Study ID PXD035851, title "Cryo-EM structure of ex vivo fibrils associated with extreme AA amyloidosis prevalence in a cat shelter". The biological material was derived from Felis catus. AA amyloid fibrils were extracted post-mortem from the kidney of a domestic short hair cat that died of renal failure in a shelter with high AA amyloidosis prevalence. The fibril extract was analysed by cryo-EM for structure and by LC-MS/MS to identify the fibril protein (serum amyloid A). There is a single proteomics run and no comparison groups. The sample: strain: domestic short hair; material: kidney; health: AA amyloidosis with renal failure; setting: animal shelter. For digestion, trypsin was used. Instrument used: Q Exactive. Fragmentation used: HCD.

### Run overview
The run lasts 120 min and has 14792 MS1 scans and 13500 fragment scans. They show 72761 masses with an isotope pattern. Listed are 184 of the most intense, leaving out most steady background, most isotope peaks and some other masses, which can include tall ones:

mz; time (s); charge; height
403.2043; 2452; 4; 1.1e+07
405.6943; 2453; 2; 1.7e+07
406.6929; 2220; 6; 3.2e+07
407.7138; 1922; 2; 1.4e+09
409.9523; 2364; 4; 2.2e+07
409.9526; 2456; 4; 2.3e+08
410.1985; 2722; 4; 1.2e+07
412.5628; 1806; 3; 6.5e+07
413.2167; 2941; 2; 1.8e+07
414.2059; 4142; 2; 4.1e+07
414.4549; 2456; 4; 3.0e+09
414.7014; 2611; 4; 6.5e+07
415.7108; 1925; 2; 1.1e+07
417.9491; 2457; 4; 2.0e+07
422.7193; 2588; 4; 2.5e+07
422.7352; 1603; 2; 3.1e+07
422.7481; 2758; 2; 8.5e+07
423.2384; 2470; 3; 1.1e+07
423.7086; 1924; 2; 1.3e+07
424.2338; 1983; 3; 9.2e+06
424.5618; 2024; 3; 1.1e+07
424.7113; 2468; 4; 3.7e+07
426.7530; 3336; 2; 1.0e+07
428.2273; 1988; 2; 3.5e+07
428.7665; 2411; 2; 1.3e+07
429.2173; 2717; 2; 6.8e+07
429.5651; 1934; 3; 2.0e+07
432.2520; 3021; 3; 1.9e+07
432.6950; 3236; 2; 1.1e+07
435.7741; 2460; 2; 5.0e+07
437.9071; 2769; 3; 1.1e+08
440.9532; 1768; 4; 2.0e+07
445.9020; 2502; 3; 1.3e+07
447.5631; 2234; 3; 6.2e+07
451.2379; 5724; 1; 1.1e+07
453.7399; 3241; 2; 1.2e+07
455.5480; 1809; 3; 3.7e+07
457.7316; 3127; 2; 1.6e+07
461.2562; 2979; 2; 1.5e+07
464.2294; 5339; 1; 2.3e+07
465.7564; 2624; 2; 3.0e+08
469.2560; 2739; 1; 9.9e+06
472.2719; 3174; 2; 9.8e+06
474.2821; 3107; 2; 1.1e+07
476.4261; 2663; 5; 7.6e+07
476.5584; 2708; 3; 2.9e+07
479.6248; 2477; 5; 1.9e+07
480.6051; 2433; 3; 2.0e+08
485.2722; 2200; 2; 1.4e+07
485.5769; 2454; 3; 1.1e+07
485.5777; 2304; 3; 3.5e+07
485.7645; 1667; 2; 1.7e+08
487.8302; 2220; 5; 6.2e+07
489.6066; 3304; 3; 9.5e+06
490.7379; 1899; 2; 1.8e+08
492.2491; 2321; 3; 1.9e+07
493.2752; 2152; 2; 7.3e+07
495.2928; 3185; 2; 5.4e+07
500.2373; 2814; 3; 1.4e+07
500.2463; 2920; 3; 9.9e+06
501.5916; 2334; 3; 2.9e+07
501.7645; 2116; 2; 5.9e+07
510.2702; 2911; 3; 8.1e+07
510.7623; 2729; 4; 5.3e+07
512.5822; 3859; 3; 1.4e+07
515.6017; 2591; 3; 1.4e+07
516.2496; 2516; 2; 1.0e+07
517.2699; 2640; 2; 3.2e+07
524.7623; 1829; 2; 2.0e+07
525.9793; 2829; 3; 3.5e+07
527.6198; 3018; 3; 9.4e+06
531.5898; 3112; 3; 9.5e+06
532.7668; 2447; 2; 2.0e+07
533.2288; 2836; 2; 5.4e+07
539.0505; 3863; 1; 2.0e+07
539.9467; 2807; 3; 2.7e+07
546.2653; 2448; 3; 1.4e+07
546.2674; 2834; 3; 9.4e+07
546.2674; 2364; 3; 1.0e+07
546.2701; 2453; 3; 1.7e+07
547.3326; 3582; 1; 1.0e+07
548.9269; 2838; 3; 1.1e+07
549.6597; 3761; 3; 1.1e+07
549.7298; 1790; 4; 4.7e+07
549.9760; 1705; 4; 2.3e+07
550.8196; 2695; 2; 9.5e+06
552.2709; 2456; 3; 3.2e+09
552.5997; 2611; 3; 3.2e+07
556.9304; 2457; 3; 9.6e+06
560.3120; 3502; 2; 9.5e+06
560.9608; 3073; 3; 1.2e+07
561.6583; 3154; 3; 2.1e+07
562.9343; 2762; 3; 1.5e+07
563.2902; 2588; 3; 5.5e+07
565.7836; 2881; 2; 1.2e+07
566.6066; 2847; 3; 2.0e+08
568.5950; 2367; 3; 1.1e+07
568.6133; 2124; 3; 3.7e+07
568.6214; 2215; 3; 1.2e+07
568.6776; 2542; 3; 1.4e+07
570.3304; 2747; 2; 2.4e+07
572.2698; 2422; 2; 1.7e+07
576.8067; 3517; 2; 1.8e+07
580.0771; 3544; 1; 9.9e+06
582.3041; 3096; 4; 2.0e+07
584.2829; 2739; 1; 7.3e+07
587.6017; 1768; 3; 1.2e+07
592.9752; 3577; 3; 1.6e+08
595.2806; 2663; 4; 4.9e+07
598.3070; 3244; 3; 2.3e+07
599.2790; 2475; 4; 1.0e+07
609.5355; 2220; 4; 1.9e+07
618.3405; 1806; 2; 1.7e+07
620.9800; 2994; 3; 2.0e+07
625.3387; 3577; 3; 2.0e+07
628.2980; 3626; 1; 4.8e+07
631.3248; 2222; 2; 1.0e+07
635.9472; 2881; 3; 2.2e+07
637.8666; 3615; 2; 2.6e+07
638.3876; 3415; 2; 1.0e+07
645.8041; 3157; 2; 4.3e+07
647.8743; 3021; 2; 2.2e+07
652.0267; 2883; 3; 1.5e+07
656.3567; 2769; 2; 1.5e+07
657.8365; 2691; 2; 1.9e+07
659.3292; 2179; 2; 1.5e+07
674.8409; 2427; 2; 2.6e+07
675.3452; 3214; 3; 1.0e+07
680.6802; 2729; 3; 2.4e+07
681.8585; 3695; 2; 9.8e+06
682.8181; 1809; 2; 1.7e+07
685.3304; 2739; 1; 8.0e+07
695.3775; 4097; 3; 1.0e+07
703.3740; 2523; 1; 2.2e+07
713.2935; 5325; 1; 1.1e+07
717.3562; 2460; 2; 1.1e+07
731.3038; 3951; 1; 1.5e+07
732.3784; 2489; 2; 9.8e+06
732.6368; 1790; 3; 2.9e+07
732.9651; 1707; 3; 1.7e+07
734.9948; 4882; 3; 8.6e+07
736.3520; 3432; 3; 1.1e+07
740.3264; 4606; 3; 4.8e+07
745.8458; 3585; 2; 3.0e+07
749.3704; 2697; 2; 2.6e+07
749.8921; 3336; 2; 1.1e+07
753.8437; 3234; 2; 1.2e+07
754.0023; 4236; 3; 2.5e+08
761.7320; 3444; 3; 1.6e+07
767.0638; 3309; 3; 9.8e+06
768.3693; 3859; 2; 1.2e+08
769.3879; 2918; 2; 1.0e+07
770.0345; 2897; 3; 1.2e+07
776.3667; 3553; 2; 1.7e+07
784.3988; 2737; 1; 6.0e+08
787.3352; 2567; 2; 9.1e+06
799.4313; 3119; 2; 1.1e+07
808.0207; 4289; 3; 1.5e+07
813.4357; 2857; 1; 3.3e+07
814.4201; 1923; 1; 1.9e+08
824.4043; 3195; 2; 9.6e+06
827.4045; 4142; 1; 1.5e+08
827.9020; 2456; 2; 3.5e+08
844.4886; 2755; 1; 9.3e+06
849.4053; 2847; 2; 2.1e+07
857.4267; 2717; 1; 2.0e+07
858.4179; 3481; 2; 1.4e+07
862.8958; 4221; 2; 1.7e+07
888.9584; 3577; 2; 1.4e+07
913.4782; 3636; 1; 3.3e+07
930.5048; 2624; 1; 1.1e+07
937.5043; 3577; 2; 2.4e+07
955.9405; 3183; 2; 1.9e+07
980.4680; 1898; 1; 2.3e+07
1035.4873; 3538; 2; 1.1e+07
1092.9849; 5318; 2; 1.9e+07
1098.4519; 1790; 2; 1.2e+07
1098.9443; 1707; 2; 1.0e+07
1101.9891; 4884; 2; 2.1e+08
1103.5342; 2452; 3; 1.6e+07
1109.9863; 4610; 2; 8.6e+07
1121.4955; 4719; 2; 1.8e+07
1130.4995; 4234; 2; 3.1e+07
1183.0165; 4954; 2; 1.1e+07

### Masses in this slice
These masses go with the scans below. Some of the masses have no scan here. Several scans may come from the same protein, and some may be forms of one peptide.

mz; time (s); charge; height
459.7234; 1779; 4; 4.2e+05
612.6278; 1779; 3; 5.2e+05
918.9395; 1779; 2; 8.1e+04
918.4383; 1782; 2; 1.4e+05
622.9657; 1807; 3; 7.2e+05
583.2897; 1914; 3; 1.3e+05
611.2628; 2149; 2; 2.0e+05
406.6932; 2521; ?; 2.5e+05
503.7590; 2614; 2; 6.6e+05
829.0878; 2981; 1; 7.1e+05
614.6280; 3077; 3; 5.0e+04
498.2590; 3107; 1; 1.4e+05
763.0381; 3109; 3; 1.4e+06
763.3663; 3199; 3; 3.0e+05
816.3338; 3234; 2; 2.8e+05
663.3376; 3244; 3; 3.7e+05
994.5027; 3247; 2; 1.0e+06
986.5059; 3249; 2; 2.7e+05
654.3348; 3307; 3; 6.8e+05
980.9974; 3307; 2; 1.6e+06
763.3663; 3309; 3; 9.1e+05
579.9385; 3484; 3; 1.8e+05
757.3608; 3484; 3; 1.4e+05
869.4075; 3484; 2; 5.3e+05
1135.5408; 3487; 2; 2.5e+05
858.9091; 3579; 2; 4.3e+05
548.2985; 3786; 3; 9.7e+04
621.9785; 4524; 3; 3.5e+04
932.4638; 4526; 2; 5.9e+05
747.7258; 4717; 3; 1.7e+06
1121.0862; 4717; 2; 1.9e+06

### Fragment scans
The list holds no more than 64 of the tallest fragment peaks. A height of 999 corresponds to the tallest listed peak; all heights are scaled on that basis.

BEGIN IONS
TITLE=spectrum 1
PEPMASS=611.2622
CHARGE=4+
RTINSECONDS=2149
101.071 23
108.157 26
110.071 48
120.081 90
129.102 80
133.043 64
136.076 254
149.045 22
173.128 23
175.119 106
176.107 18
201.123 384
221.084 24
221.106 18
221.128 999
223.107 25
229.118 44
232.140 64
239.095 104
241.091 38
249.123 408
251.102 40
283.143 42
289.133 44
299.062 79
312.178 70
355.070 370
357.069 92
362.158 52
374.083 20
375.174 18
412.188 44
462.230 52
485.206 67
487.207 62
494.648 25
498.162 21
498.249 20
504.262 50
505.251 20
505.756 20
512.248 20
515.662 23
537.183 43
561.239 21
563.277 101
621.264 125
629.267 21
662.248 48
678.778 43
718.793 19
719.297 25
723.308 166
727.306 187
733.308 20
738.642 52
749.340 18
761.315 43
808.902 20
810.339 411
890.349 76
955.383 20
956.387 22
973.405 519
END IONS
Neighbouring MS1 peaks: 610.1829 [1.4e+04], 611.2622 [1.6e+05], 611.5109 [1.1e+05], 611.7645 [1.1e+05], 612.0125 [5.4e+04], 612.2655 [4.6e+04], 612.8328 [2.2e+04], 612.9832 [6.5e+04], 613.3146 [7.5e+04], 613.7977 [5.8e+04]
Fragment annotation: H immonium at 110.071; F immonium at 120.081; C(cam) immonium at 133.043; y1 at 175.119; a2 at 201.123; b2 at 229.118; y2 at 312.178; y6^2+ at 375.174; y12^3+ at 485.206; y4 at 498.249; y14^3+ at 561.239; y10^2+ at 621.264; y11^2+ at 678.778; y12-17^2+ at 718.793; y12-17^2+ 13C at 719.297; y12^2+ at 727.306; y18^3+ at 738.642; y6 at 749.340; b6 at 761.315; b7 at 890.349
Ranked matches:
1. DIDEC[Carbamidomethyl]KEVPDAC[Carbamidomethyl]FNHNGEHR: 95%

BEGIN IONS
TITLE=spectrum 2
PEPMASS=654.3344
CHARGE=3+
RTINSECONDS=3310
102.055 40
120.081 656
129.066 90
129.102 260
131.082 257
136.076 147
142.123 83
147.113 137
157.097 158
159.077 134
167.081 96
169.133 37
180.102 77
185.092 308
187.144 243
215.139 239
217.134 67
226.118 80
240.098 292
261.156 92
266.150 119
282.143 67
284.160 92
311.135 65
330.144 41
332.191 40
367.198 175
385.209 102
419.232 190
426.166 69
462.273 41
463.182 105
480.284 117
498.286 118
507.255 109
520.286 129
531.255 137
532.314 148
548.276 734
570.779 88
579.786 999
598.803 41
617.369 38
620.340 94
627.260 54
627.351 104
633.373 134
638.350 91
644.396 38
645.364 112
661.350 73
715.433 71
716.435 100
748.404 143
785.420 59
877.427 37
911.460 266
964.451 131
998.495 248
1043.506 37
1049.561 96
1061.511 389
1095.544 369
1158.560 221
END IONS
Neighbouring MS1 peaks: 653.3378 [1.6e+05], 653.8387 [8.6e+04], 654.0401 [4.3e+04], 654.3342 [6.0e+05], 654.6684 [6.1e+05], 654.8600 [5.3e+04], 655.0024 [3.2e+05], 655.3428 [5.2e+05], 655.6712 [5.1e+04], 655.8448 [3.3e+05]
Fragment annotation: E immonium at 102.055; F immonium at 120.081; y1-18 at 129.102; y2^2+ at 131.082; y1 at 147.113; b2 at 159.077; y2 at 261.156; int. PSV-18 at 266.150; int. PPS at 282.143; int. PSV at 284.160; y3 at 332.191; int. PSVT at 385.209; y10^2+ at 531.255; y5 at 532.314; y11-18^2+ at 570.779; y11^2+ at 579.786; int. PPSSEE at 627.260; b7-18 at 638.350; int. PSVTLF at 645.364; y6 at 661.350; b8-18 at 785.420; y8 at 877.427; y9 at 964.451; y10-18 at 1043.506; y10 at 1061.511; y11 at 1158.560
Ranked matches:
1. SAPSVTLFPPSSEELSANK: 99%

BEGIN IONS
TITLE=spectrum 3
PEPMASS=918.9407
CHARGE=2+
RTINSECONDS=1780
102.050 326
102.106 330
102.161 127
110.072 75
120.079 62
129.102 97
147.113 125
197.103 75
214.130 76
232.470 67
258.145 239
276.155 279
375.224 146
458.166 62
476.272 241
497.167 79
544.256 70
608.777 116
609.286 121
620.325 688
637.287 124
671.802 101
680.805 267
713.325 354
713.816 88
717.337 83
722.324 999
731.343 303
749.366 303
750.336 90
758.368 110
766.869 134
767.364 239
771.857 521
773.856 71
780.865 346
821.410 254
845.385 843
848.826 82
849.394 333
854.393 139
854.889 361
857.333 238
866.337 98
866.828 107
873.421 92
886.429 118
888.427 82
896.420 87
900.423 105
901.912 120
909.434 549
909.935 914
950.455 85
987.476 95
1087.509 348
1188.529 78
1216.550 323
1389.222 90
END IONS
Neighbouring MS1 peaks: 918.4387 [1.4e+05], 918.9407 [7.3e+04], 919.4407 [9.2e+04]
Fragment annotation: H immonium at 110.072; F immonium at 120.079; y1-18 at 129.102; y1 at 147.113; b2-17 at 197.103; b2 at 214.130; y2-18 at 258.145; y2 at 276.155; y3 at 375.224; y4 at 476.272; b9^2+ at 544.256; b10^2+ at 608.777; y6 at 620.325; b11^2+ at 637.287; b12-18^2+ at 671.802; b12^2+ at 680.805; b13-18^2+ at 722.324; y7 at 749.366; b6 at 750.336; b14-18^2+ at 771.857; b14^2+ at 780.865; a7 at 821.410; b15^2+ at 845.385; b7 at 849.394; y8 at 886.429; prec-18^2+ at 909.434; prec-17^2+ at 909.935; b8 at 950.455; y9 at 987.476; b9 at 1087.509; b10 at 1216.550
Ranked matches:
1. GRFTC[Carbamidomethyl]QVTHEGSTVEK at M+1: 99%

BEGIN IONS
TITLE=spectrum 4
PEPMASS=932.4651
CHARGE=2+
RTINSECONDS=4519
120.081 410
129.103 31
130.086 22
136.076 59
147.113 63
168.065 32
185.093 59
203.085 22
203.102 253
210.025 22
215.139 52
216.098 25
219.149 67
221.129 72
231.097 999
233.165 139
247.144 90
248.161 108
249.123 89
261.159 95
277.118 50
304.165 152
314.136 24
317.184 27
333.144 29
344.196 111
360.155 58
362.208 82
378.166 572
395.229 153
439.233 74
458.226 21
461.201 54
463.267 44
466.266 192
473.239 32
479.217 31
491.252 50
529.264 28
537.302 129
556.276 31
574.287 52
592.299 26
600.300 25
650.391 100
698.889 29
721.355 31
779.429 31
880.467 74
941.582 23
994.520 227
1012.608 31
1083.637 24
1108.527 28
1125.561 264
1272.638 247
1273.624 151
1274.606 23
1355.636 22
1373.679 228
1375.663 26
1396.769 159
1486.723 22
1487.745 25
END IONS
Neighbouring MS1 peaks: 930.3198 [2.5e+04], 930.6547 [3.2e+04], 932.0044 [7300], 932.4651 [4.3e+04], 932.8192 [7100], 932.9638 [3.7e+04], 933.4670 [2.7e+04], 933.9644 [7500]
Fragment annotation: F immonium at 120.081; y1-18 at 129.103; y1-17 at 130.086; y1 at 147.113; a2 at 203.102; int. LT at 215.139; int. NT at 216.098; int. TF-28 at 221.129; b2 at 231.097; int. FL-28 at 233.165; y2 at 248.161; int. TF at 249.123; int. FL at 261.159; int. EF at 277.118; int. FLT-18 at 344.196; b3-18 at 360.155; int. FLT at 362.208; b3 at 378.166; y3 at 395.229; int. NTEL at 458.226; y4 at 466.266; b4-18 at 473.239; b4 at 491.252; y5 at 537.302; b5-18 at 574.287; b5 at 592.299; y6 at 650.391; b6-18 at 721.355; y7 at 779.429; y9 at 994.520; y10-17 at 1108.527; y10 at 1125.561; y11 at 1272.638; y12 at 1373.679
Ranked matches:
1. TEFLTFMNTELAAFTK: 99%

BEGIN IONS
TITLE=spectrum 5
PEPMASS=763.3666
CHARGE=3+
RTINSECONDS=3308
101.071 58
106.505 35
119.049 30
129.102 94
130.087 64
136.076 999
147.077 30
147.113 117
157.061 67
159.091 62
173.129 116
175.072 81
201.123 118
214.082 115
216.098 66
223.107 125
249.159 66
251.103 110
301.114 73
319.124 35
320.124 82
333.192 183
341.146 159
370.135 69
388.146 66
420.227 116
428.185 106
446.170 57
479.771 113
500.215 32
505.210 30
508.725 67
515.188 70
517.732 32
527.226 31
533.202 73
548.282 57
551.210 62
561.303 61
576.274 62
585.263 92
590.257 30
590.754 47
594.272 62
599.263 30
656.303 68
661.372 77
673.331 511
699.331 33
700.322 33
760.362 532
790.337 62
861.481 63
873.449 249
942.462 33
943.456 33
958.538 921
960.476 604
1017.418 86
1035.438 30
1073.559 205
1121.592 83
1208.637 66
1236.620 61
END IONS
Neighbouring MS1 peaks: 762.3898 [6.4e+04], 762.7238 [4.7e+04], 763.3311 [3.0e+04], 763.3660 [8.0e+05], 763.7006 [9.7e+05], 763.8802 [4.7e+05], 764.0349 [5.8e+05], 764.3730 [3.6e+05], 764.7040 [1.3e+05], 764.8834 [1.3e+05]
Fragment annotation: a1 at 101.071; y1-18 at 129.102; y1-17 at 130.087; Y immonium at 136.076; int. SS-28 at 147.077; y1 at 147.113; int. SS-18 at 157.061; W immonium at 159.091; int. LS-28 at 173.129; int. SS at 175.072; int. LS at 201.123; b2 at 216.098; y3-17^2+ at 223.107; int. SY at 251.103; y2 at 333.192; int. PNE at 341.146; b10-18^2+ at 517.732; int. PNEW at 527.226; y4 at 576.274; b11-18^2+ at 599.263; y5-17 at 656.303; y5 at 673.331; y6 at 760.362; b7-17 at 790.337; y7 at 873.449; y8-18 at 942.462; y8-17 at 943.456; y8 at 960.476; b10-17 at 1035.438; y9 at 1073.559; y10 at 1236.620
Ranked matches:
1. QSNN[Deamidated]KYAASSYLSLSPNEWK: 50%
2. QSN[Deamidated]NKYAASSYLSLSPNEWK: 40%

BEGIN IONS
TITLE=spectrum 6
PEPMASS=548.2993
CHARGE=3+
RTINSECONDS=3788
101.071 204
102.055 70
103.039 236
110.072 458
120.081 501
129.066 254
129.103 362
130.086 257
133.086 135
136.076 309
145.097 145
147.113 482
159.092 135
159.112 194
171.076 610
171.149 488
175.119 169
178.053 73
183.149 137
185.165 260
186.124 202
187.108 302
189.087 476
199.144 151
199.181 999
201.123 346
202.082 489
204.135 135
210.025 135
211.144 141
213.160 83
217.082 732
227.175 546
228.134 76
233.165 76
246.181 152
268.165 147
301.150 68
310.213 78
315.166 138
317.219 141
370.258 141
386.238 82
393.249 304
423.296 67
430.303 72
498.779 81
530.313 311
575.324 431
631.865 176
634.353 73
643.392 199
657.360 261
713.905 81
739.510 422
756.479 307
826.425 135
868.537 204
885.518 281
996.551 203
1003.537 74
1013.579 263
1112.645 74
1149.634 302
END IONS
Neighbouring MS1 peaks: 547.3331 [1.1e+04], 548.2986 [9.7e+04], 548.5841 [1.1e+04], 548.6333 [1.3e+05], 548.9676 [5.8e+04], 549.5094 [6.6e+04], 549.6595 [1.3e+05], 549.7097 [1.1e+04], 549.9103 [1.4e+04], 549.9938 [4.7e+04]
Fragment annotation: Q immonium at 101.071; E immonium at 102.055; H immonium at 110.072; F immonium at 120.081; y1-18 at 129.103; y1-17 at 130.086; y1 at 147.113; a2 at 189.087; b2 at 217.082; y2 at 246.181; int. SNV at 301.150; int. LSN at 315.166; y3 at 393.249; y8-17^2+ at 498.779; y4 at 530.313; y5 at 643.392; y11^2+ at 657.360; y12^2+ at 713.905; y6 at 756.479; y7 at 885.518; y8-17 at 996.551; y8 at 1013.579; y9 at 1112.645
Ranked matches:
1. TDLSNVQELLHFVK: 99%

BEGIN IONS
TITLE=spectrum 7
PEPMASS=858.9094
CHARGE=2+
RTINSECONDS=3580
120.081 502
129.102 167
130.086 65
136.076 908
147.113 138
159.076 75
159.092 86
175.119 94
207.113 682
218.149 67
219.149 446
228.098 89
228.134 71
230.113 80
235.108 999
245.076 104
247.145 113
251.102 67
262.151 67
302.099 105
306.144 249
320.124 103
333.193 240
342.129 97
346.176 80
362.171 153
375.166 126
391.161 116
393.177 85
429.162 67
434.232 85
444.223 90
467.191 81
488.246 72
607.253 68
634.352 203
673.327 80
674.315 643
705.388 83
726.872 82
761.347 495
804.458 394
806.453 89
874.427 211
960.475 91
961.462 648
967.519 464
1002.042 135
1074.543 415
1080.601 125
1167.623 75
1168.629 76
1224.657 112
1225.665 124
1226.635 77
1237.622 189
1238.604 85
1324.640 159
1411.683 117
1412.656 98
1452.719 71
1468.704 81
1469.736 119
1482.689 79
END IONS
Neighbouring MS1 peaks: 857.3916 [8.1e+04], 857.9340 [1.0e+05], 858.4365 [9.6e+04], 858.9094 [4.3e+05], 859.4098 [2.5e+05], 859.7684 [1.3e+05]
Fragment annotation: y1-18 at 129.102; y1-17 at 130.086; Y immonium at 136.076; y1 at 147.113; int. AS at 159.076; W immonium at 159.092; a2 at 207.113; int. AAS at 230.113; b2 at 235.108; int. N[Deamidated]E at 245.076; int. SY at 251.102; b3 at 306.144; y2 at 333.193; int. PN[Deamidated]E at 342.129; b4-18 at 375.166; b4 at 393.177; int. SPN[Deamidated]E at 429.162; y3-18 at 444.223; y5 at 674.315; y6 at 761.347; y7 at 874.427; y8 at 961.462; y9 at 1074.543; y11 at 1324.640; y12 at 1411.683
Ranked matches:
1. YAASSYLSLSPN[Deamidated]EWK: 95%

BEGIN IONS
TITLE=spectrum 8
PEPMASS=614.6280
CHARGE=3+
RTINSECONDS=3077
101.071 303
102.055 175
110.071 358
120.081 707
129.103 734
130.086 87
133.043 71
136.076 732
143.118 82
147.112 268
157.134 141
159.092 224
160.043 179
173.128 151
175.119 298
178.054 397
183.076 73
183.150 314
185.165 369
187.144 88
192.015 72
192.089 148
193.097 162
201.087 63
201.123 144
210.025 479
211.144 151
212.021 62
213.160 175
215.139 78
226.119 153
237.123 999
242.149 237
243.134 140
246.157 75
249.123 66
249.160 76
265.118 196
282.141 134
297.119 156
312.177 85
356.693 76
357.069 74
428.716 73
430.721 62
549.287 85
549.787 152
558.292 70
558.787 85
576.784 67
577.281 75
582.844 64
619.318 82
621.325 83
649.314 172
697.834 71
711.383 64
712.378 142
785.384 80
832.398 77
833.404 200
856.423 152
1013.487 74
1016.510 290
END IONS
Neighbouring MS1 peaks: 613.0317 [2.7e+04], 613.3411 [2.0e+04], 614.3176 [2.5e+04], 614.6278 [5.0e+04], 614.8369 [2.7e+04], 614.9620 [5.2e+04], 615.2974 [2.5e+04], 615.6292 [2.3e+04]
Fragment annotation: nothing assigned
Ranked matches: unidentified

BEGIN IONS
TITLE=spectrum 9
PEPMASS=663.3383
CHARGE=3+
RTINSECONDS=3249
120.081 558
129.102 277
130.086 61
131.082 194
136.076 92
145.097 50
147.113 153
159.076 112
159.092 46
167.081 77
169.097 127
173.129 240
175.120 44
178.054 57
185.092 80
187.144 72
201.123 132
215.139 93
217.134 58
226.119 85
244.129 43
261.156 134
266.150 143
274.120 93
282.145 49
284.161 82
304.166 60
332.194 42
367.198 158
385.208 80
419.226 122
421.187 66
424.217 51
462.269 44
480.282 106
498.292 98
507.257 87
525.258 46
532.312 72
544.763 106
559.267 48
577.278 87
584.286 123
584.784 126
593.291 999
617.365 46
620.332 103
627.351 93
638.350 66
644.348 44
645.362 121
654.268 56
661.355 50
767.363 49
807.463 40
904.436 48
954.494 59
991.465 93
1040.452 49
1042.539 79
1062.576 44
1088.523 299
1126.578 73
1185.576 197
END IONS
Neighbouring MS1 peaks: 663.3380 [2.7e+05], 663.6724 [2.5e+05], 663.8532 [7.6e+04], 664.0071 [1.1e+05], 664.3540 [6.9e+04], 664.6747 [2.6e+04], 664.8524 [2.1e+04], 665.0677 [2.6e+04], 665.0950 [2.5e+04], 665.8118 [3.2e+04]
Fragment annotation: F immonium at 120.081; y1-18 at 129.102; y1-17 at 130.086; y2^2+ at 131.082; y1 at 147.113; b2 at 159.076; int. PS-18 at 167.081; int. AP at 169.097; int. VT-28 at 173.129; int. PS at 185.092; int. TL-28 at 187.144; int. VT at 201.123; int. TL at 215.139; y2-17 at 244.129; y2 at 261.156; int. PSV-18 at 266.150; int. PPS at 282.145; int. PSV at 284.161; y3 at 332.194; int. PSVT at 385.208; y4 at 419.226; b5-18 at 424.217; int. PSVTL at 498.292; y5 at 532.312; y10^2+ at 544.763; y11-18^2+ at 584.286; y11-17^2+ at 584.784; y11^2+ at 593.291; b7-18 at 638.350; int. PSVTLF at 645.362; y6 at 661.355; y8 at 904.436; y9 at 991.465; y10 at 1088.523; y11 at 1185.576
Ranked matches:
1. SAPSVTLFPPSNEELSANK: 99%

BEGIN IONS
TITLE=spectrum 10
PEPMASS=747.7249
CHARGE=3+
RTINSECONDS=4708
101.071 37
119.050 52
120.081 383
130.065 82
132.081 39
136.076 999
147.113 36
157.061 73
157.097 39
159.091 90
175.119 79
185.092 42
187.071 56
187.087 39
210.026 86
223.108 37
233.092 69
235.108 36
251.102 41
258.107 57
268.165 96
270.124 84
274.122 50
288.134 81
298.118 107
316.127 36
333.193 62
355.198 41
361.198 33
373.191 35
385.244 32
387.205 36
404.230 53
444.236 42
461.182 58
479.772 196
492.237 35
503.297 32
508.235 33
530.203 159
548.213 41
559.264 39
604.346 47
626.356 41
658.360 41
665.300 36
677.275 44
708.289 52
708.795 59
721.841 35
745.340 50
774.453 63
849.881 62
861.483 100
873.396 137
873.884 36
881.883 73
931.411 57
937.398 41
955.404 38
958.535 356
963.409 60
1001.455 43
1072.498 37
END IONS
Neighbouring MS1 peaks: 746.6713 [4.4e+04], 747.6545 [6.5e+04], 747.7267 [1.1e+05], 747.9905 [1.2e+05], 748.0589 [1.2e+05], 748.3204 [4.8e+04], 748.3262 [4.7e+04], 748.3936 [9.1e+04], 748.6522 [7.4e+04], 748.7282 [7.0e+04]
Fragment annotation: F immonium at 120.081; Y immonium at 136.076; y1 at 147.113; int. PS-28 at 157.097; W immonium at 159.091; int. PS at 185.092; b3-18 at 268.165; int. C[Carbamidomethyl]L at 274.122; y2 at 333.193; int. PSGL at 355.198; int. LVC[Carbamidomethyl] at 373.191; b4 at 385.244; y3-17 at 387.205; y3 at 404.230; y9^2+ at 479.772; y4 at 503.297; y5 at 604.346; b6 at 658.360; y7 at 774.453; y8 at 861.483; y9 at 958.535
Ranked matches:
1. ATLVC[Carbamidomethyl]LISDFYPSGLTVAWK: 99%

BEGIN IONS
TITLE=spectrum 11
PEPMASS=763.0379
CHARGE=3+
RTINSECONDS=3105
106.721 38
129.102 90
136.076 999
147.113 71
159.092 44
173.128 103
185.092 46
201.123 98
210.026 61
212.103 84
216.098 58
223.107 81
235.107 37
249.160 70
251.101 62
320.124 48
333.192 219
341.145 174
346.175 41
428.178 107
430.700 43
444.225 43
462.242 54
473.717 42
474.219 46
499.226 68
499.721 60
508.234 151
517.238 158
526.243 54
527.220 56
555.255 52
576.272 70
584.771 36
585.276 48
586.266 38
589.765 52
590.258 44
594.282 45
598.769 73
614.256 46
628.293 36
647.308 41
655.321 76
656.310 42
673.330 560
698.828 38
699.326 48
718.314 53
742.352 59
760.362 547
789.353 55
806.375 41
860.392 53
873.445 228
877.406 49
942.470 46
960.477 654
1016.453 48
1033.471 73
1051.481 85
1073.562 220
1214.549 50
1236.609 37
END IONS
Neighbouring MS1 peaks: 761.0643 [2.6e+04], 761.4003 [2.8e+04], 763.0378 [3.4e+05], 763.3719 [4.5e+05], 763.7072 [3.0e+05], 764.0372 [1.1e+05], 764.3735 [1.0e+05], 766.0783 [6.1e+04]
Fragment annotation: y1-18 at 129.102; Y immonium at 136.076; y1 at 147.113; W immonium at 159.092; int. LS-28 at 173.128; int. SP at 185.092; int. LS at 201.123; int. PN at 212.103; b2 at 216.098; y3-17^2+ at 223.107; int. YA at 235.107; int. SY at 251.101; y2 at 333.192; int. PNE at 341.145; int. SPNE at 428.178; b8-17^2+ at 430.700; y3-18 at 444.225; b9-18^2+ at 473.717; b9-17^2+ at 474.219; b10-18^2+ at 517.238; b10^2+ at 526.243; int. PNEW at 527.220; b5-17 at 555.255; y4 at 576.272; b11-18^2+ at 598.769; y5-18 at 655.321; y5-17 at 656.310; y5 at 673.330; b13-18^2+ at 698.828; b13-17^2+ at 699.326; b6-17 at 718.314; y6-18 at 742.352; y6 at 760.362; b7-17 at 789.353; b7 at 806.375; b8-17 at 860.392; y7 at 873.445; b8 at 877.406; y8-18 at 942.470; y8 at 960.477; b10-18 at 1033.471; b10 at 1051.481; y9 at 1073.562; b11 at 1214.549; y10 at 1236.609
Ranked matches:
1. QSNNKYAASSYLSLSPNEWK: 99%

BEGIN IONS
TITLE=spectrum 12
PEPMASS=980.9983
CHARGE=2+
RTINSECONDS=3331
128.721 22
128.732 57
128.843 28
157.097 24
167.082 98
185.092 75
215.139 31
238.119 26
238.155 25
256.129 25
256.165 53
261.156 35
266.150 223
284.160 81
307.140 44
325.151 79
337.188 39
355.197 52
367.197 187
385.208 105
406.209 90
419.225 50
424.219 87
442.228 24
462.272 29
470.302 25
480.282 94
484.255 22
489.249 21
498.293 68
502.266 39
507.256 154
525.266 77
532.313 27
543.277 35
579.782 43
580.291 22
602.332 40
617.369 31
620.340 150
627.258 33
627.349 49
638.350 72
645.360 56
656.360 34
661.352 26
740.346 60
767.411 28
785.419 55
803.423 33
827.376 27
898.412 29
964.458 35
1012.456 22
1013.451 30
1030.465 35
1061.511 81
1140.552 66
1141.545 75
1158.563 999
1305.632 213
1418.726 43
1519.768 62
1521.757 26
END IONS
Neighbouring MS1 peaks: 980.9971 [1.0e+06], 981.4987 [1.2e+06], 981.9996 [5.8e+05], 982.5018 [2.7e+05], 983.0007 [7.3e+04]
The same neutral mass as scan 2, in a different charge state and at about the same time. Shared peaks include that scan's y2, y5, y6, y9, y10, y11 and y11^2+.
Fragment annotation: int. PS-28 at 157.097; int. PS-18 at 167.082; int. PS at 185.092; int. TL at 215.139; b3-18 at 238.119; b3 at 256.129; y2 at 261.156; int. PSV-18 at 266.150; int. PSV at 284.160; b4-18 at 325.151; int. APSV at 355.197; int. PSVT at 385.208; y4 at 419.225; b5-18 at 424.219; b5 at 442.228; int. PSVTL at 498.293; b6-18 at 525.266; y5 at 532.313; b6 at 543.277; y11^2+ at 579.782; int. PPSSEE at 627.258; b7-18 at 638.350; int. PSVTLF at 645.360; b7 at 656.360; y6 at 661.352; b8-18 at 785.419; b8 at 803.423; y9 at 964.458; y10 at 1061.511; y11-18 at 1140.552; y11-17 at 1141.545; y11 at 1158.563; y12 at 1305.632; y13 at 1418.726; y14 at 1519.768
Ranked matches:
1. SAPSVTLFPPSSEELSANK: 95%

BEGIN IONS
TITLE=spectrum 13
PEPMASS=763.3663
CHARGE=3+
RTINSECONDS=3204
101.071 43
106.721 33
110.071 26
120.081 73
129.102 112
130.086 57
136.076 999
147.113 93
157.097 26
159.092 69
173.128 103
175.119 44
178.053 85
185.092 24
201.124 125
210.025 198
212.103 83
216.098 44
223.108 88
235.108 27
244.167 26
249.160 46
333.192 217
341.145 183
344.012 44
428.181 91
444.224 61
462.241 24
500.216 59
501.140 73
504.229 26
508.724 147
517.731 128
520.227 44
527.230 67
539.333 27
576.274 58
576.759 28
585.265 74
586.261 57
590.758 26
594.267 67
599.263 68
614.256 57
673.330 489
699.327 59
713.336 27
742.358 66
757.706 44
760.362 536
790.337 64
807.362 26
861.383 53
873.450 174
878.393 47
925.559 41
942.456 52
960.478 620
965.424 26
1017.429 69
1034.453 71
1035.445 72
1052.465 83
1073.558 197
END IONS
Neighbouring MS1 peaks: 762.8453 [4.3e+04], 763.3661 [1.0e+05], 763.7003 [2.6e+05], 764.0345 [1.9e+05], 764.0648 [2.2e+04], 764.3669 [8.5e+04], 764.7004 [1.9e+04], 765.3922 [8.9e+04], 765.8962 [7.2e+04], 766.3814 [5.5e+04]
Relative to scan 11, this peptide measures about 0.99 Da heavier. Shared peaks include scan 11's y1, y2, y4, y5, y6, y7, y8 and y9. Shifted by that mass: that scan's b7 to 807.362, b8 to 878.393, b10 to 1052.465.
Fragment annotation: a1 at 101.071; y1-18 at 129.102; y1-17 at 130.086; Y immonium at 136.076; y1 at 147.113; int. SP-28 at 157.097; W immonium at 159.092; int. LS-28 at 173.128; int. SP at 185.092; int. LS at 201.124; int. PN at 212.103; b2 at 216.098; y3-17^2+ at 223.108; int. YA at 235.108; y2 at 333.192; int. PNE at 341.145; y3-18 at 444.224; b10-18^2+ at 517.731; y4 at 576.274; b11-18^2+ at 599.263; y5 at 673.330; y6-18 at 742.358; y6 at 760.362; b7-17 at 790.337; b7 at 807.362; y7 at 873.450; b8 at 878.393; y8 at 960.478; b9 at 965.424; b10-18 at 1034.453; b10-17 at 1035.445; b10 at 1052.465; y9 at 1073.558
Ranked matches:
1. QSNN[Deamidated]KYAASSYLSLSPNEWK: 55%
2. QSN[Deamidated]NKYAASSYLSLSPNEWK: 40%

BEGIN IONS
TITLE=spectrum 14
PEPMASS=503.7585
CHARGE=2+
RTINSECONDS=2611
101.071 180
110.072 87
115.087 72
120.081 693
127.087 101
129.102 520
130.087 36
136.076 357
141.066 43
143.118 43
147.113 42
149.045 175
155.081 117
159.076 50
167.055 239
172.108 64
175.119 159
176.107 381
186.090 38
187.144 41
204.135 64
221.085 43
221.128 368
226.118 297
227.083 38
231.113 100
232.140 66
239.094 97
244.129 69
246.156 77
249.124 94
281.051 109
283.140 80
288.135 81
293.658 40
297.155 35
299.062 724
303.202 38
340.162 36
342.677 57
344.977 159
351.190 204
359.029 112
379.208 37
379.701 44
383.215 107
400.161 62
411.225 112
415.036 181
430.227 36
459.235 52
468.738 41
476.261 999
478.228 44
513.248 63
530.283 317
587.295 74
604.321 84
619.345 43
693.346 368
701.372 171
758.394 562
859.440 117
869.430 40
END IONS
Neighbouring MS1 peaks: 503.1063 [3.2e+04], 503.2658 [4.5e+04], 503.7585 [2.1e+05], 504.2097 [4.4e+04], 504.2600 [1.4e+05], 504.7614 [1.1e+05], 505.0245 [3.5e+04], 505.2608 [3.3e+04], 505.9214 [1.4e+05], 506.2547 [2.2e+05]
Fragment annotation: Q immonium at 101.071; F immonium at 120.081; int. GP-28 at 127.087; int. TG-18 at 141.066; int. GP at 155.081; int. TG at 159.076; y1 at 175.119; a2 at 221.128; int. PQ at 226.118; b2-18 at 231.113; y2 at 232.140; b2 at 249.124; int. GPQ at 283.140; b3-18 at 288.135; y6-17^2+ at 342.677; y6^2+ at 351.190; y3 at 379.208; y7^2+ at 379.701; y8^2+ at 430.227; y4-17 at 459.235; y4 at 476.261; b5-18 at 513.248; y5-17 at 587.295; y5 at 604.321; y6 at 701.372; y7 at 758.394; y8 at 859.440
Ranked matches:
1. FTGPQPFGR: 99%

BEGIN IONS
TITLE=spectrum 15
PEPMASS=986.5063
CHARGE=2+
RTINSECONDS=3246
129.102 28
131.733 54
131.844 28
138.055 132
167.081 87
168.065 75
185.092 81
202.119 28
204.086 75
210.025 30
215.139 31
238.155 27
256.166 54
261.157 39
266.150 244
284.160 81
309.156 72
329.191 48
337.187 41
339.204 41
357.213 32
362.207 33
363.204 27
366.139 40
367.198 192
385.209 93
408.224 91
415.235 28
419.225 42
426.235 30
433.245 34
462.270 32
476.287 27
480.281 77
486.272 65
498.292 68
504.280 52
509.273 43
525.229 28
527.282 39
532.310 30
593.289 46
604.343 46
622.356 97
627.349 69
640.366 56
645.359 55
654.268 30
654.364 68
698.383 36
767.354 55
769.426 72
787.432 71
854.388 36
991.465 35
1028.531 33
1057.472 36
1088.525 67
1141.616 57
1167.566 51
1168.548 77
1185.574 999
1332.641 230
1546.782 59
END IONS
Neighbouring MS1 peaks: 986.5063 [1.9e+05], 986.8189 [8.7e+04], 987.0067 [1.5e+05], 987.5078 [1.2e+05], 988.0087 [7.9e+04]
Fragment annotation: y1-18 at 129.102; int. PS-18 at 167.081; int. PS at 185.092; int. TL at 215.139; y2 at 261.157; int. PSV-18 at 266.150; int. PSV at 284.160; b4-18 at 309.156; int. TLF at 362.207; int. PSVT at 385.209; b5-18 at 408.224; y4 at 419.225; b5 at 426.235; int. PSVTL at 498.292; b6-18 at 509.273; int. PPSNE at 525.229; b6 at 527.282; y5 at 532.310; y11^2+ at 593.289; b7-18 at 622.356; b7 at 640.366; int. PSVTLF at 645.359; b8-18 at 769.426; b8 at 787.432; y9 at 991.465; y10 at 1088.525; y11-18 at 1167.566; y11-17 at 1168.548; y11 at 1185.574; y12 at 1332.641; y14 at 1546.782
Ranked matches:
1. AAPSVTLFPPSNEELSANK: 99%

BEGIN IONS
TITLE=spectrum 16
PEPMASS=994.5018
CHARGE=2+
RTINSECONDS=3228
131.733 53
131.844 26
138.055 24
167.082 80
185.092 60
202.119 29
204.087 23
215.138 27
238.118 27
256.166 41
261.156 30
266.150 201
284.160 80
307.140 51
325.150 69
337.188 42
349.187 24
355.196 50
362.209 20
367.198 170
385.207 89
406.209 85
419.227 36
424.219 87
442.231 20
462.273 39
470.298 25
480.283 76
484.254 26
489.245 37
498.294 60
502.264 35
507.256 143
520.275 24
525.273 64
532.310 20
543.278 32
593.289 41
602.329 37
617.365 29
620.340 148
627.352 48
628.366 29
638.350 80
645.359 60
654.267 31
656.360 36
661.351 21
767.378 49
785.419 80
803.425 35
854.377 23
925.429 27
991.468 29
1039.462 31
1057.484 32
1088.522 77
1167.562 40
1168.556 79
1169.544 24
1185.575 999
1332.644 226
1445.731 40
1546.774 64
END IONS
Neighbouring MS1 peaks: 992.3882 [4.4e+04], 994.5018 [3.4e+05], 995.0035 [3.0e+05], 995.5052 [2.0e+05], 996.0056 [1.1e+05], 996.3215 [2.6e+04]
The same neutral mass as scan 9, at another charge and at about the same time. Recurring here: scan 9's y2, y4, y5, y6, y9, y10, y11 and y11^2+.
Fragment annotation: int. PS-18 at 167.082; int. PS at 185.092; int. TL at 215.138; b3-18 at 238.118; y2 at 261.156; int. PSV-18 at 266.150; int. PSV at 284.160; b4-18 at 325.150; int. APSV at 355.196; int. TLF at 362.209; int. PSVT at 385.207; y4 at 419.227; b5-18 at 424.219; b5 at 442.231; int. PSVTL at 498.294; b6-18 at 525.273; y5 at 532.310; b6 at 543.278; y11^2+ at 593.289; a7 at 628.366; b7-18 at 638.350; int. PSVTLF at 645.359; b7 at 656.360; y6 at 661.351; b8-18 at 785.419; b8 at 803.425; y9 at 991.468; y10 at 1088.522; y11-18 at 1167.562; y11-17 at 1168.556; y11 at 1185.575; y12 at 1332.644; y13 at 1445.731; y14 at 1546.774
Ranked matches:
1. SAPSVTLFPPSNEELSANK: 98%

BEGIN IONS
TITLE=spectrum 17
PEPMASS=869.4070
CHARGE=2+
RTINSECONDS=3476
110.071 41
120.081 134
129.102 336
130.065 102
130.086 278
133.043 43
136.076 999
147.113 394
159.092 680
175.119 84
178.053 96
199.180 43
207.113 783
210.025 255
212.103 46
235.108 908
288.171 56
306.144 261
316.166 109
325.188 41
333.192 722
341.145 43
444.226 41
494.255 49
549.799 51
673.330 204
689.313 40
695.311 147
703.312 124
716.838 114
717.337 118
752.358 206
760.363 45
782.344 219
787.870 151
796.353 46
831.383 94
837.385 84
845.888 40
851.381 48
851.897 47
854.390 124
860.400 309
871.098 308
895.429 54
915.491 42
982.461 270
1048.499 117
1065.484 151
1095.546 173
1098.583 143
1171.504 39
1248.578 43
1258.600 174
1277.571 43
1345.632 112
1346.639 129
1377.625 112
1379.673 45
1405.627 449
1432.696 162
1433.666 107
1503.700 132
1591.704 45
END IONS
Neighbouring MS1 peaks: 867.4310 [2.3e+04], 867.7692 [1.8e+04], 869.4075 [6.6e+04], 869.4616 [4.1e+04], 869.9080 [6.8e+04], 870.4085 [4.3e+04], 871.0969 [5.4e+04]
Relative to scan 7, this peptide measures about 21.00 Da heavier. Recurring here: scan 7's b2, b3, y1 and y2. Moved by the same mass: scan 7's y5 to 695.311, y6 to 782.344, y7 to 895.429, y8 to 982.461, y9 to 1095.546.
Fragment annotation: y1-18 at 129.102; y1-17 at 130.086; Y immonium at 136.076; y1 at 147.113; W immonium at 159.092; a2 at 207.113; int. PN at 212.103; b2 at 235.108; b3 at 306.144; y2-17 at 316.166; y2 at 333.192; y11^2+ at 673.330; y5 at 695.311; y12^2+ at 716.838; y12^2+ 13C at 717.337; y13^2+ at 752.358; y6 at 782.344; y14^2+ at 787.870; prec-18^2+ at 860.400; y7 at 895.429; y8 at 982.461; y9 at 1095.546; y10 at 1258.600; y11 at 1345.632; y11 13C at 1346.639; a13 at 1377.625; b13 at 1405.627; y13 at 1503.700; b14 at 1591.704
Ranked matches:
1. YAASSYLSLSPNEWK, carrying a sodium ion in place of a proton (+21.982 Da) at an undetermined site: 90%

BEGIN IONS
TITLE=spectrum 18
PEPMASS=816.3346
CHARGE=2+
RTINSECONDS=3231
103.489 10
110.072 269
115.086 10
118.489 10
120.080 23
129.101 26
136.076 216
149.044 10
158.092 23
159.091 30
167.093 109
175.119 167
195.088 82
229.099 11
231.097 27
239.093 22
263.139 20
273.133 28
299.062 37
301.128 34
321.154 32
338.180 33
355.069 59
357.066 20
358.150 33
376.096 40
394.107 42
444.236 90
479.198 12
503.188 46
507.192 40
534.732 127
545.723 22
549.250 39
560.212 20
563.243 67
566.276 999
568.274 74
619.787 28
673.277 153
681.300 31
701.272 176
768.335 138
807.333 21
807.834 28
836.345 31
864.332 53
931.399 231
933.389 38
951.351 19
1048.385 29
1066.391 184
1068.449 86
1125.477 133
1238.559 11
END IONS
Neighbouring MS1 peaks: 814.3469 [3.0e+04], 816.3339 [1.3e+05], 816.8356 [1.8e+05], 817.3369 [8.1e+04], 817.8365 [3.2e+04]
Fragment annotation: H immonium at 110.072; Y immonium at 136.076; y1-17 at 158.092; int. GH-28 at 167.093; y1 at 175.119; int. GH at 195.088; int. PM at 229.099; int. HY-28 at 273.133; int. HY at 301.128; y2-17 at 321.154; y2 at 338.180; int. GHY at 358.150; b3-18 at 376.096; b3 at 394.107; a4 at 479.198; int. HYSD at 503.188; b4 at 507.192; y8^2+ at 534.732; y4-17 at 549.250; y9^2+ at 563.243; y4 at 566.276; y10^2+ at 619.787; a6 at 673.277; y5 at 681.300; b6 at 701.272; y6 at 768.335; prec-18^2+ at 807.333; prec-18^2+ 13C at 807.834; a7 at 836.345; b7 at 864.332; y7 at 931.399; b9-18 at 1048.385; b9 at 1066.391; y8 at 1068.449; y9 at 1125.477; y10 at 1238.559
Ranked matches:
1. C[Pyro-carbamidomethyl]SYLGHYSDPMYR: 70%

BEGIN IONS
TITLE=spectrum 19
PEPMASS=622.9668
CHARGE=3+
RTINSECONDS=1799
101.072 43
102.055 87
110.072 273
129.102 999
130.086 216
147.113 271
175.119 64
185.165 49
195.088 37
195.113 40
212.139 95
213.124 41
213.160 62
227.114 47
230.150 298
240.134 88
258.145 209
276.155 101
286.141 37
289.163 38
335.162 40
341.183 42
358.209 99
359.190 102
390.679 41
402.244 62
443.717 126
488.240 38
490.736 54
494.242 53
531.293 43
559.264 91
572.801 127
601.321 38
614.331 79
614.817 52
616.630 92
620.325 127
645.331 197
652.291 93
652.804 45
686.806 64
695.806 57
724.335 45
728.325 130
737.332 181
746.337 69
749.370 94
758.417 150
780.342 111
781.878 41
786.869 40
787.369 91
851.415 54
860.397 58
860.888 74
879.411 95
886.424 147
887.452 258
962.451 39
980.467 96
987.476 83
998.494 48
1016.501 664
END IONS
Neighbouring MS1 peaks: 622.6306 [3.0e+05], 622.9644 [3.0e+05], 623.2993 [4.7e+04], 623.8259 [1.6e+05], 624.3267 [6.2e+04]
Fragment annotation: Q immonium at 101.072; E immonium at 102.055; H immonium at 110.072; y1-18 at 129.102; y1-17 at 130.086; y1 at 147.113; b2-17 at 227.114; y2-18 at 258.145; y2 at 276.155; b6^2+ at 390.679; y8^2+ at 443.717; b8^2+ at 490.736; y9^2+ at 494.242; b9^2+ at 559.264; prec-18^3+ at 616.630; y6 at 620.325; b5 at 652.291; b12-18^2+ at 686.806; b12^2+ at 695.806; b13-18^2+ at 737.332; b13^2+ at 746.337; y7 at 749.370; b6 at 780.342; b14-18^2+ at 786.869; b14-17^2+ at 787.369; a7 at 851.415; b15^2+ at 860.397; b7 at 879.411; y8 at 886.424; b8-18 at 962.451; b8 at 980.467; y9 at 987.476
Ranked matches:
1. SRFTC[Carbamidomethyl]QVTHEGSTVEK at M+1: 99%

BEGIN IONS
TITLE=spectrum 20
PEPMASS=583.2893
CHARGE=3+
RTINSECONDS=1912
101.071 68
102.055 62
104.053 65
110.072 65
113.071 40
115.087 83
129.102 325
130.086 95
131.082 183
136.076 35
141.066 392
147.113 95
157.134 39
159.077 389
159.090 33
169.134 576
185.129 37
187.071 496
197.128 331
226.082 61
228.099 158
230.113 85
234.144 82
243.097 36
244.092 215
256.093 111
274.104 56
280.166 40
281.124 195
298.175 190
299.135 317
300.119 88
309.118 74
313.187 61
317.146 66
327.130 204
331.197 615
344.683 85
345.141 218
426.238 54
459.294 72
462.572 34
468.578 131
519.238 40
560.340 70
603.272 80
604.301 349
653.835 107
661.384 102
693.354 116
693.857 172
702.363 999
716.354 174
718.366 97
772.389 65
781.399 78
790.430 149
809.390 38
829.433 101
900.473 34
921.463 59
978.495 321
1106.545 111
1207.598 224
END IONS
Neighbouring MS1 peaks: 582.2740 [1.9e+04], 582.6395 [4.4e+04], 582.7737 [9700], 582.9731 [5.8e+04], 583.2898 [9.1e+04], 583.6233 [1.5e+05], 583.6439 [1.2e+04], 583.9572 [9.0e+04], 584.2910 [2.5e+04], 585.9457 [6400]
Fragment annotation: Q immonium at 101.071; E immonium at 102.055; M immonium at 104.053; y1-18 at 129.102; y1-17 at 130.086; y1 at 147.113; a2 at 159.077; int. PV-28 at 169.134; b2 at 187.071; int. PV at 197.128; b3-18 at 226.082; int. TQ at 230.113; y2 at 234.144; b3 at 244.092; int. DGT-18 at 256.093; int. DGT at 274.104; int. TPV-18 at 280.166; int. TPV at 298.175; y3-18 at 313.187; a4 at 317.146; b4-18 at 327.130; y3 at 331.197; b4 at 345.141; y4 at 459.294; y5 at 560.340; y11^2+ at 604.301; y12^2+ at 653.835; y6 at 661.384; y13-18^2+ at 693.354; y13-17^2+ at 693.857; y13^2+ at 702.363; y15-18^2+ at 772.389; y15^2+ at 781.399; y7 at 790.430; y8 at 921.463; y9 at 978.495; y10 at 1106.545; y11 at 1207.598
Ranked matches:
1. ADGTPVTQGMETTKPSK: 99%

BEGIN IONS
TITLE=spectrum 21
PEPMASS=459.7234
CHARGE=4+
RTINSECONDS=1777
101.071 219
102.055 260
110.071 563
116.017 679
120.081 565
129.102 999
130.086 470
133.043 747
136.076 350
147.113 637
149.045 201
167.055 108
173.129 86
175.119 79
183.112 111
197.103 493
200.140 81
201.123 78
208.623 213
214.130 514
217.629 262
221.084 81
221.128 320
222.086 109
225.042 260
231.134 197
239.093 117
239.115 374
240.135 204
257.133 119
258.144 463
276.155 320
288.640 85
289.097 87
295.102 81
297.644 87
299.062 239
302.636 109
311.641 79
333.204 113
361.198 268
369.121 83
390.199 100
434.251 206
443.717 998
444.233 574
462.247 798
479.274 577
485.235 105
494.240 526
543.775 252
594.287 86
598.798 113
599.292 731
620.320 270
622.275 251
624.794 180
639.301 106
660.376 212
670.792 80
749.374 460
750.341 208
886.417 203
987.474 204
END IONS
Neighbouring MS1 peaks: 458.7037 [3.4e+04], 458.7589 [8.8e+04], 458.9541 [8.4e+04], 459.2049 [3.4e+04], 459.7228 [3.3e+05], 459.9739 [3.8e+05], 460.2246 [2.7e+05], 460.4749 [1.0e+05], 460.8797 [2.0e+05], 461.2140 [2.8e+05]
Fragment annotation: Q immonium at 101.071; E immonium at 102.055; H immonium at 110.071; F immonium at 120.081; y1-18 at 129.102; y1-17 at 130.086; C(cam) immonium at 133.043; y1 at 147.113; int. VT-28 at 173.129; int. VT-18 at 183.112; b2-17 at 197.103; int. VT at 201.123; b2 at 214.130; int. TH at 239.115; y2-18 at 258.144; y2 at 276.155; int. C[Carbamidomethyl]Q at 289.097; b5-18^2+ at 302.636; b5^2+ at 311.641; a3 at 333.204; b3 at 361.198; a4 at 434.251; y8^2+ at 443.717; b4-18 at 444.233; b4 at 462.247; y9-18^2+ at 485.235; y9^2+ at 494.240; y10^2+ at 543.775; y11-18^2+ at 598.798; y11-17^2+ at 599.292; y6 at 620.320; b5 at 622.275; y7 at 749.374; b6 at 750.341; y8 at 886.417; y9 at 987.474
Ranked matches:
1. GRFTC[Carbamidomethyl]QVTHEGSTVEK: 99%

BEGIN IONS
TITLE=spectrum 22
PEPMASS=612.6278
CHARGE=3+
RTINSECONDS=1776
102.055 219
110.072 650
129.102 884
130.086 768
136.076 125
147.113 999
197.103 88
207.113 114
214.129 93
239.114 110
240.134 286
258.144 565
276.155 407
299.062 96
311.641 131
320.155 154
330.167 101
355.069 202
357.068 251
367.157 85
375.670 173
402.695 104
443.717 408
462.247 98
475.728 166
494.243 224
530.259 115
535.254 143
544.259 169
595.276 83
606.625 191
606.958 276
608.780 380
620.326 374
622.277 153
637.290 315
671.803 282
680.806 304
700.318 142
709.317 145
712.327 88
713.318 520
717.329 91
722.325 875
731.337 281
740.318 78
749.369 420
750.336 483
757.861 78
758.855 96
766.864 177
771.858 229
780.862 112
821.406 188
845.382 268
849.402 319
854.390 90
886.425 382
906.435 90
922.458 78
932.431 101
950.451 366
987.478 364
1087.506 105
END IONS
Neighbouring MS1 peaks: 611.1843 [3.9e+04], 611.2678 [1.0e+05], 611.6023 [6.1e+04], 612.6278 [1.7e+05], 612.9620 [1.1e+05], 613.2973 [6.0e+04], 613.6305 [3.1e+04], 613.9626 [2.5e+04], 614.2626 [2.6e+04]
The same neutral mass as scan 21, at another charge and at about the same time. Recurring here: that scan's y1, y2, y6, y7, y8, y8^2+, y9 and y9^2+.
Fragment annotation: E immonium at 102.055; H immonium at 110.072; y1-18 at 129.102; y1-17 at 130.086; y1 at 147.113; b2-17 at 197.103; b2 at 214.129; int. TH at 239.114; y2-18 at 258.144; y2 at 276.155; b5^2+ at 311.641; int. TVE at 330.167; b6-17^2+ at 367.157; b6^2+ at 375.670; y8^2+ at 443.717; b4 at 462.247; b8^2+ at 475.728; y9^2+ at 494.243; b9-18^2+ at 535.254; b9^2+ at 544.259; prec-18^3+ at 606.625; prec-17^3+ at 606.958; b10^2+ at 608.780; y6 at 620.326; b5 at 622.277; b11^2+ at 637.290; b12-18^2+ at 671.803; b12^2+ at 680.806; b13-18^2+ at 722.325; b13^2+ at 731.337; y7 at 749.369; b6 at 750.336; b14-18^2+ at 771.858; b14^2+ at 780.862; a7 at 821.406; b15^2+ at 845.382; b7 at 849.402; y8 at 886.425; a8 at 922.458; b8-18 at 932.431; b8 at 950.451; y9 at 987.478; b9 at 1087.506
Ranked matches:
1. GRFTC[Carbamidomethyl]QVTHEGSTVEK: 99%

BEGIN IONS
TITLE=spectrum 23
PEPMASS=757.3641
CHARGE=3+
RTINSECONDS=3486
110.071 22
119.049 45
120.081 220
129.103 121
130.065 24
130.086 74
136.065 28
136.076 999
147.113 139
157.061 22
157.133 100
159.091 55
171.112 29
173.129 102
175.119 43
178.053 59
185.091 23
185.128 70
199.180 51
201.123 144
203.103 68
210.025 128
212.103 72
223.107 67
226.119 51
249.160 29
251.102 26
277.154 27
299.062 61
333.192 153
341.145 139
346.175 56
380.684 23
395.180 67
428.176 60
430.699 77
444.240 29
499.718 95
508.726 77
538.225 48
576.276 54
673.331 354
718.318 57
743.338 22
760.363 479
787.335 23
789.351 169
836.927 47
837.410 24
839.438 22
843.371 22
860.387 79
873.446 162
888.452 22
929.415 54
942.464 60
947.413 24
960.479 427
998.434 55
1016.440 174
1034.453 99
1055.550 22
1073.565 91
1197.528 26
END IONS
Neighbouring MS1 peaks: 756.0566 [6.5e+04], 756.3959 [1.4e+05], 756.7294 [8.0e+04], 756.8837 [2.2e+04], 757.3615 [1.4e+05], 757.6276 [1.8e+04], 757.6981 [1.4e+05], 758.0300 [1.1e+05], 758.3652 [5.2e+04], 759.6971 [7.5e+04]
Relative to scan 11, the neutral mass is about 17.02 Da lighter. Recurring here: that scan's y1, y2, y4, y5, y6, y7, y8 and y9. Shifted by that mass: that scan's b7 to 789.351, b8 to 860.387, b10 to 1034.453, b11 to 1197.528.
Fragment annotation: y1-18 at 129.103; y1-17 at 130.086; Y immonium at 136.076; y1 at 147.113; W immonium at 159.091; int. LS-28 at 173.129; int. SP at 185.091; int. LS at 201.123; int. PN at 212.103; y3-17^2+ at 223.107; int. YL-28 at 249.160; int. SY at 251.102; int. YL at 277.154; y2 at 333.192; int. PNE at 341.145; y6^2+ at 380.684; b7^2+ at 395.180; int. SPNE at 428.176; b8^2+ at 430.699; b10-18^2+ at 508.726; b5-17 at 538.225; y4 at 576.276; y5 at 673.331; b6 at 718.318; y6-17 at 743.338; y6 at 760.363; b7 at 789.351; b8-17 at 843.371; b8 at 860.387; y7 at 873.446; b9-18 at 929.415; y8-18 at 942.464; b9 at 947.413; y8 at 960.479; b10-18 at 1016.440; b10 at 1034.453; y9-18 at 1055.550; y9 at 1073.565; b11 at 1197.528
Ranked matches:
1. [Gln->pyro-Glu]-QSNNKYAASSYLSLSPNEWK: 99%

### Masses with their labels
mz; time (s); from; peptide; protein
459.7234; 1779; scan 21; GRFTC[Carbamidomethyl]QVTHEGSTVEK; a variant or close relative of Ig-like domain-containing protein (A0ABI7XR57)
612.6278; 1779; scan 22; GRFTC[Carbamidomethyl]QVTHEGSTVEK; a variant or close relative of Ig-like domain-containing protein (A0ABI7XR57)
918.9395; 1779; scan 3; GRFTC[Carbamidomethyl]QVTHEGSTVEK at M+1; a variant or close relative of Ig-like domain-containing protein (A0ABI7XR57)
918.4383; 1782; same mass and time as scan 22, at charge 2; GRFTC[Carbamidomethyl]QVTHEGSTVEK; a variant or close relative of Ig-like domain-containing protein (A0ABI7XR57)
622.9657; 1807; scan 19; SRFTC[Carbamidomethyl]QVTHEGSTVEK at M+1; Ig-like domain-containing protein (A0ABI7XR57)
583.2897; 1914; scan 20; ADGTPVTQGMETTKPSK; a variant or close relative of Ig-like domain-containing protein (A0ABI7XR57)
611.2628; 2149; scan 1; DIDEC[Carbamidomethyl]KEVPDAC[Carbamidomethyl]FNHNGEHR; THBS1
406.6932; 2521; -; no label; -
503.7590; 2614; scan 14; FTGPQPFGR; THBS1
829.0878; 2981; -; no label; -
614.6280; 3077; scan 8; no label; -
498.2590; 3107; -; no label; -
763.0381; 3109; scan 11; QSNNKYAASSYLSLSPNEWK; Ig-like domain-containing protein (A0ABI7XR57)
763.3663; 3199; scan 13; QSNN[Deamidated]KYAASSYLSLSPNEWK (site uncertain); Ig-like domain-containing protein (A0ABI7XR57)
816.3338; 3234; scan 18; C[Pyro-carbamidomethyl]SYLGHYSDPMYR (uncertain); THBS1, if the peptide is right
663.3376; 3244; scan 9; SAPSVTLFPPSNEELSANK; Ig-like domain-containing protein (A0ABI7XR57)
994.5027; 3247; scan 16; SAPSVTLFPPSNEELSANK; Ig-like domain-containing protein (A0ABI7XR57)
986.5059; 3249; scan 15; AAPSVTLFPPSNEELSANK; a variant or close relative of Ig-like domain-containing protein (A0ABI7XR57)
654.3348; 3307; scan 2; SAPSVTLFPPSSEELSANK; a variant or close relative of Ig-like domain-containing protein (A0ABI7XR57)
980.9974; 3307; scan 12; SAPSVTLFPPSSEELSANK; a variant or close relative of Ig-like domain-containing protein (A0ABI7XR57)
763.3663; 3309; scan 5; QSNN[Deamidated]KYAASSYLSLSPNEWK (site uncertain); Ig-like domain-containing protein (A0ABI7XR57)
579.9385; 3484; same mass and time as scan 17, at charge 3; YAASSYLSLSPNEWK and a sodium ion in place of a proton (+21.982 Da), position not fixed by the fragments; Ig-like domain-containing protein (A0ABI7XR57)
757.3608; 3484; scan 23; [Gln->pyro-Glu]-QSNNKYAASSYLSLSPNEWK; Ig-like domain-containing protein (A0ABI7XR57)
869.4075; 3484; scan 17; YAASSYLSLSPNEWK plus a sodium ion in place of a proton (+21.982 Da), site not determined; Ig-like domain-containing protein (A0ABI7XR57)
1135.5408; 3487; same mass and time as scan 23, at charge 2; [Gln->pyro-Glu]-QSNNKYAASSYLSLSPNEWK; Ig-like domain-containing protein (A0ABI7XR57)
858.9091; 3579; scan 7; YAASSYLSLSPN[Deamidated]EWK; Ig-like domain-containing protein (A0ABI7XR57)
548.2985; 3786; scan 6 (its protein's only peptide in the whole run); TDLSNVQELLHFVK; POGLUT1 (rests on one peptide)
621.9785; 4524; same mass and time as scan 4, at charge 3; TEFLTFMNTELAAFTK; S100A11
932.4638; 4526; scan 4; TEFLTFMNTELAAFTK; S100A11
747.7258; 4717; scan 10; ATLVC[Carbamidomethyl]LISDFYPSGLTVAWK; Ig-like domain-containing protein (A0ABI7XR57)
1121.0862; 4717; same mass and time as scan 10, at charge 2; ATLVC[Carbamidomethyl]LISDFYPSGLTVAWK; Ig-like domain-containing protein (A0ABI7XR57)

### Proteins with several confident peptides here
- Scans 1 and 14: 2 peptides of Thrombospondin 1 (THBS1, A0ABI7YQD1). These scans cover residues 588-607 and 624-632 of its 1170 residues. Scan 18 may belong here too.
- Scans 2, 3, 5, 7, 9, 10, 11, 12, 13, 15, 16, 17, 19, 20, 21, 22 and 23: 9 peptides of Ig-like domain-containing protein (A0ABI7XR57) or of its close relatives.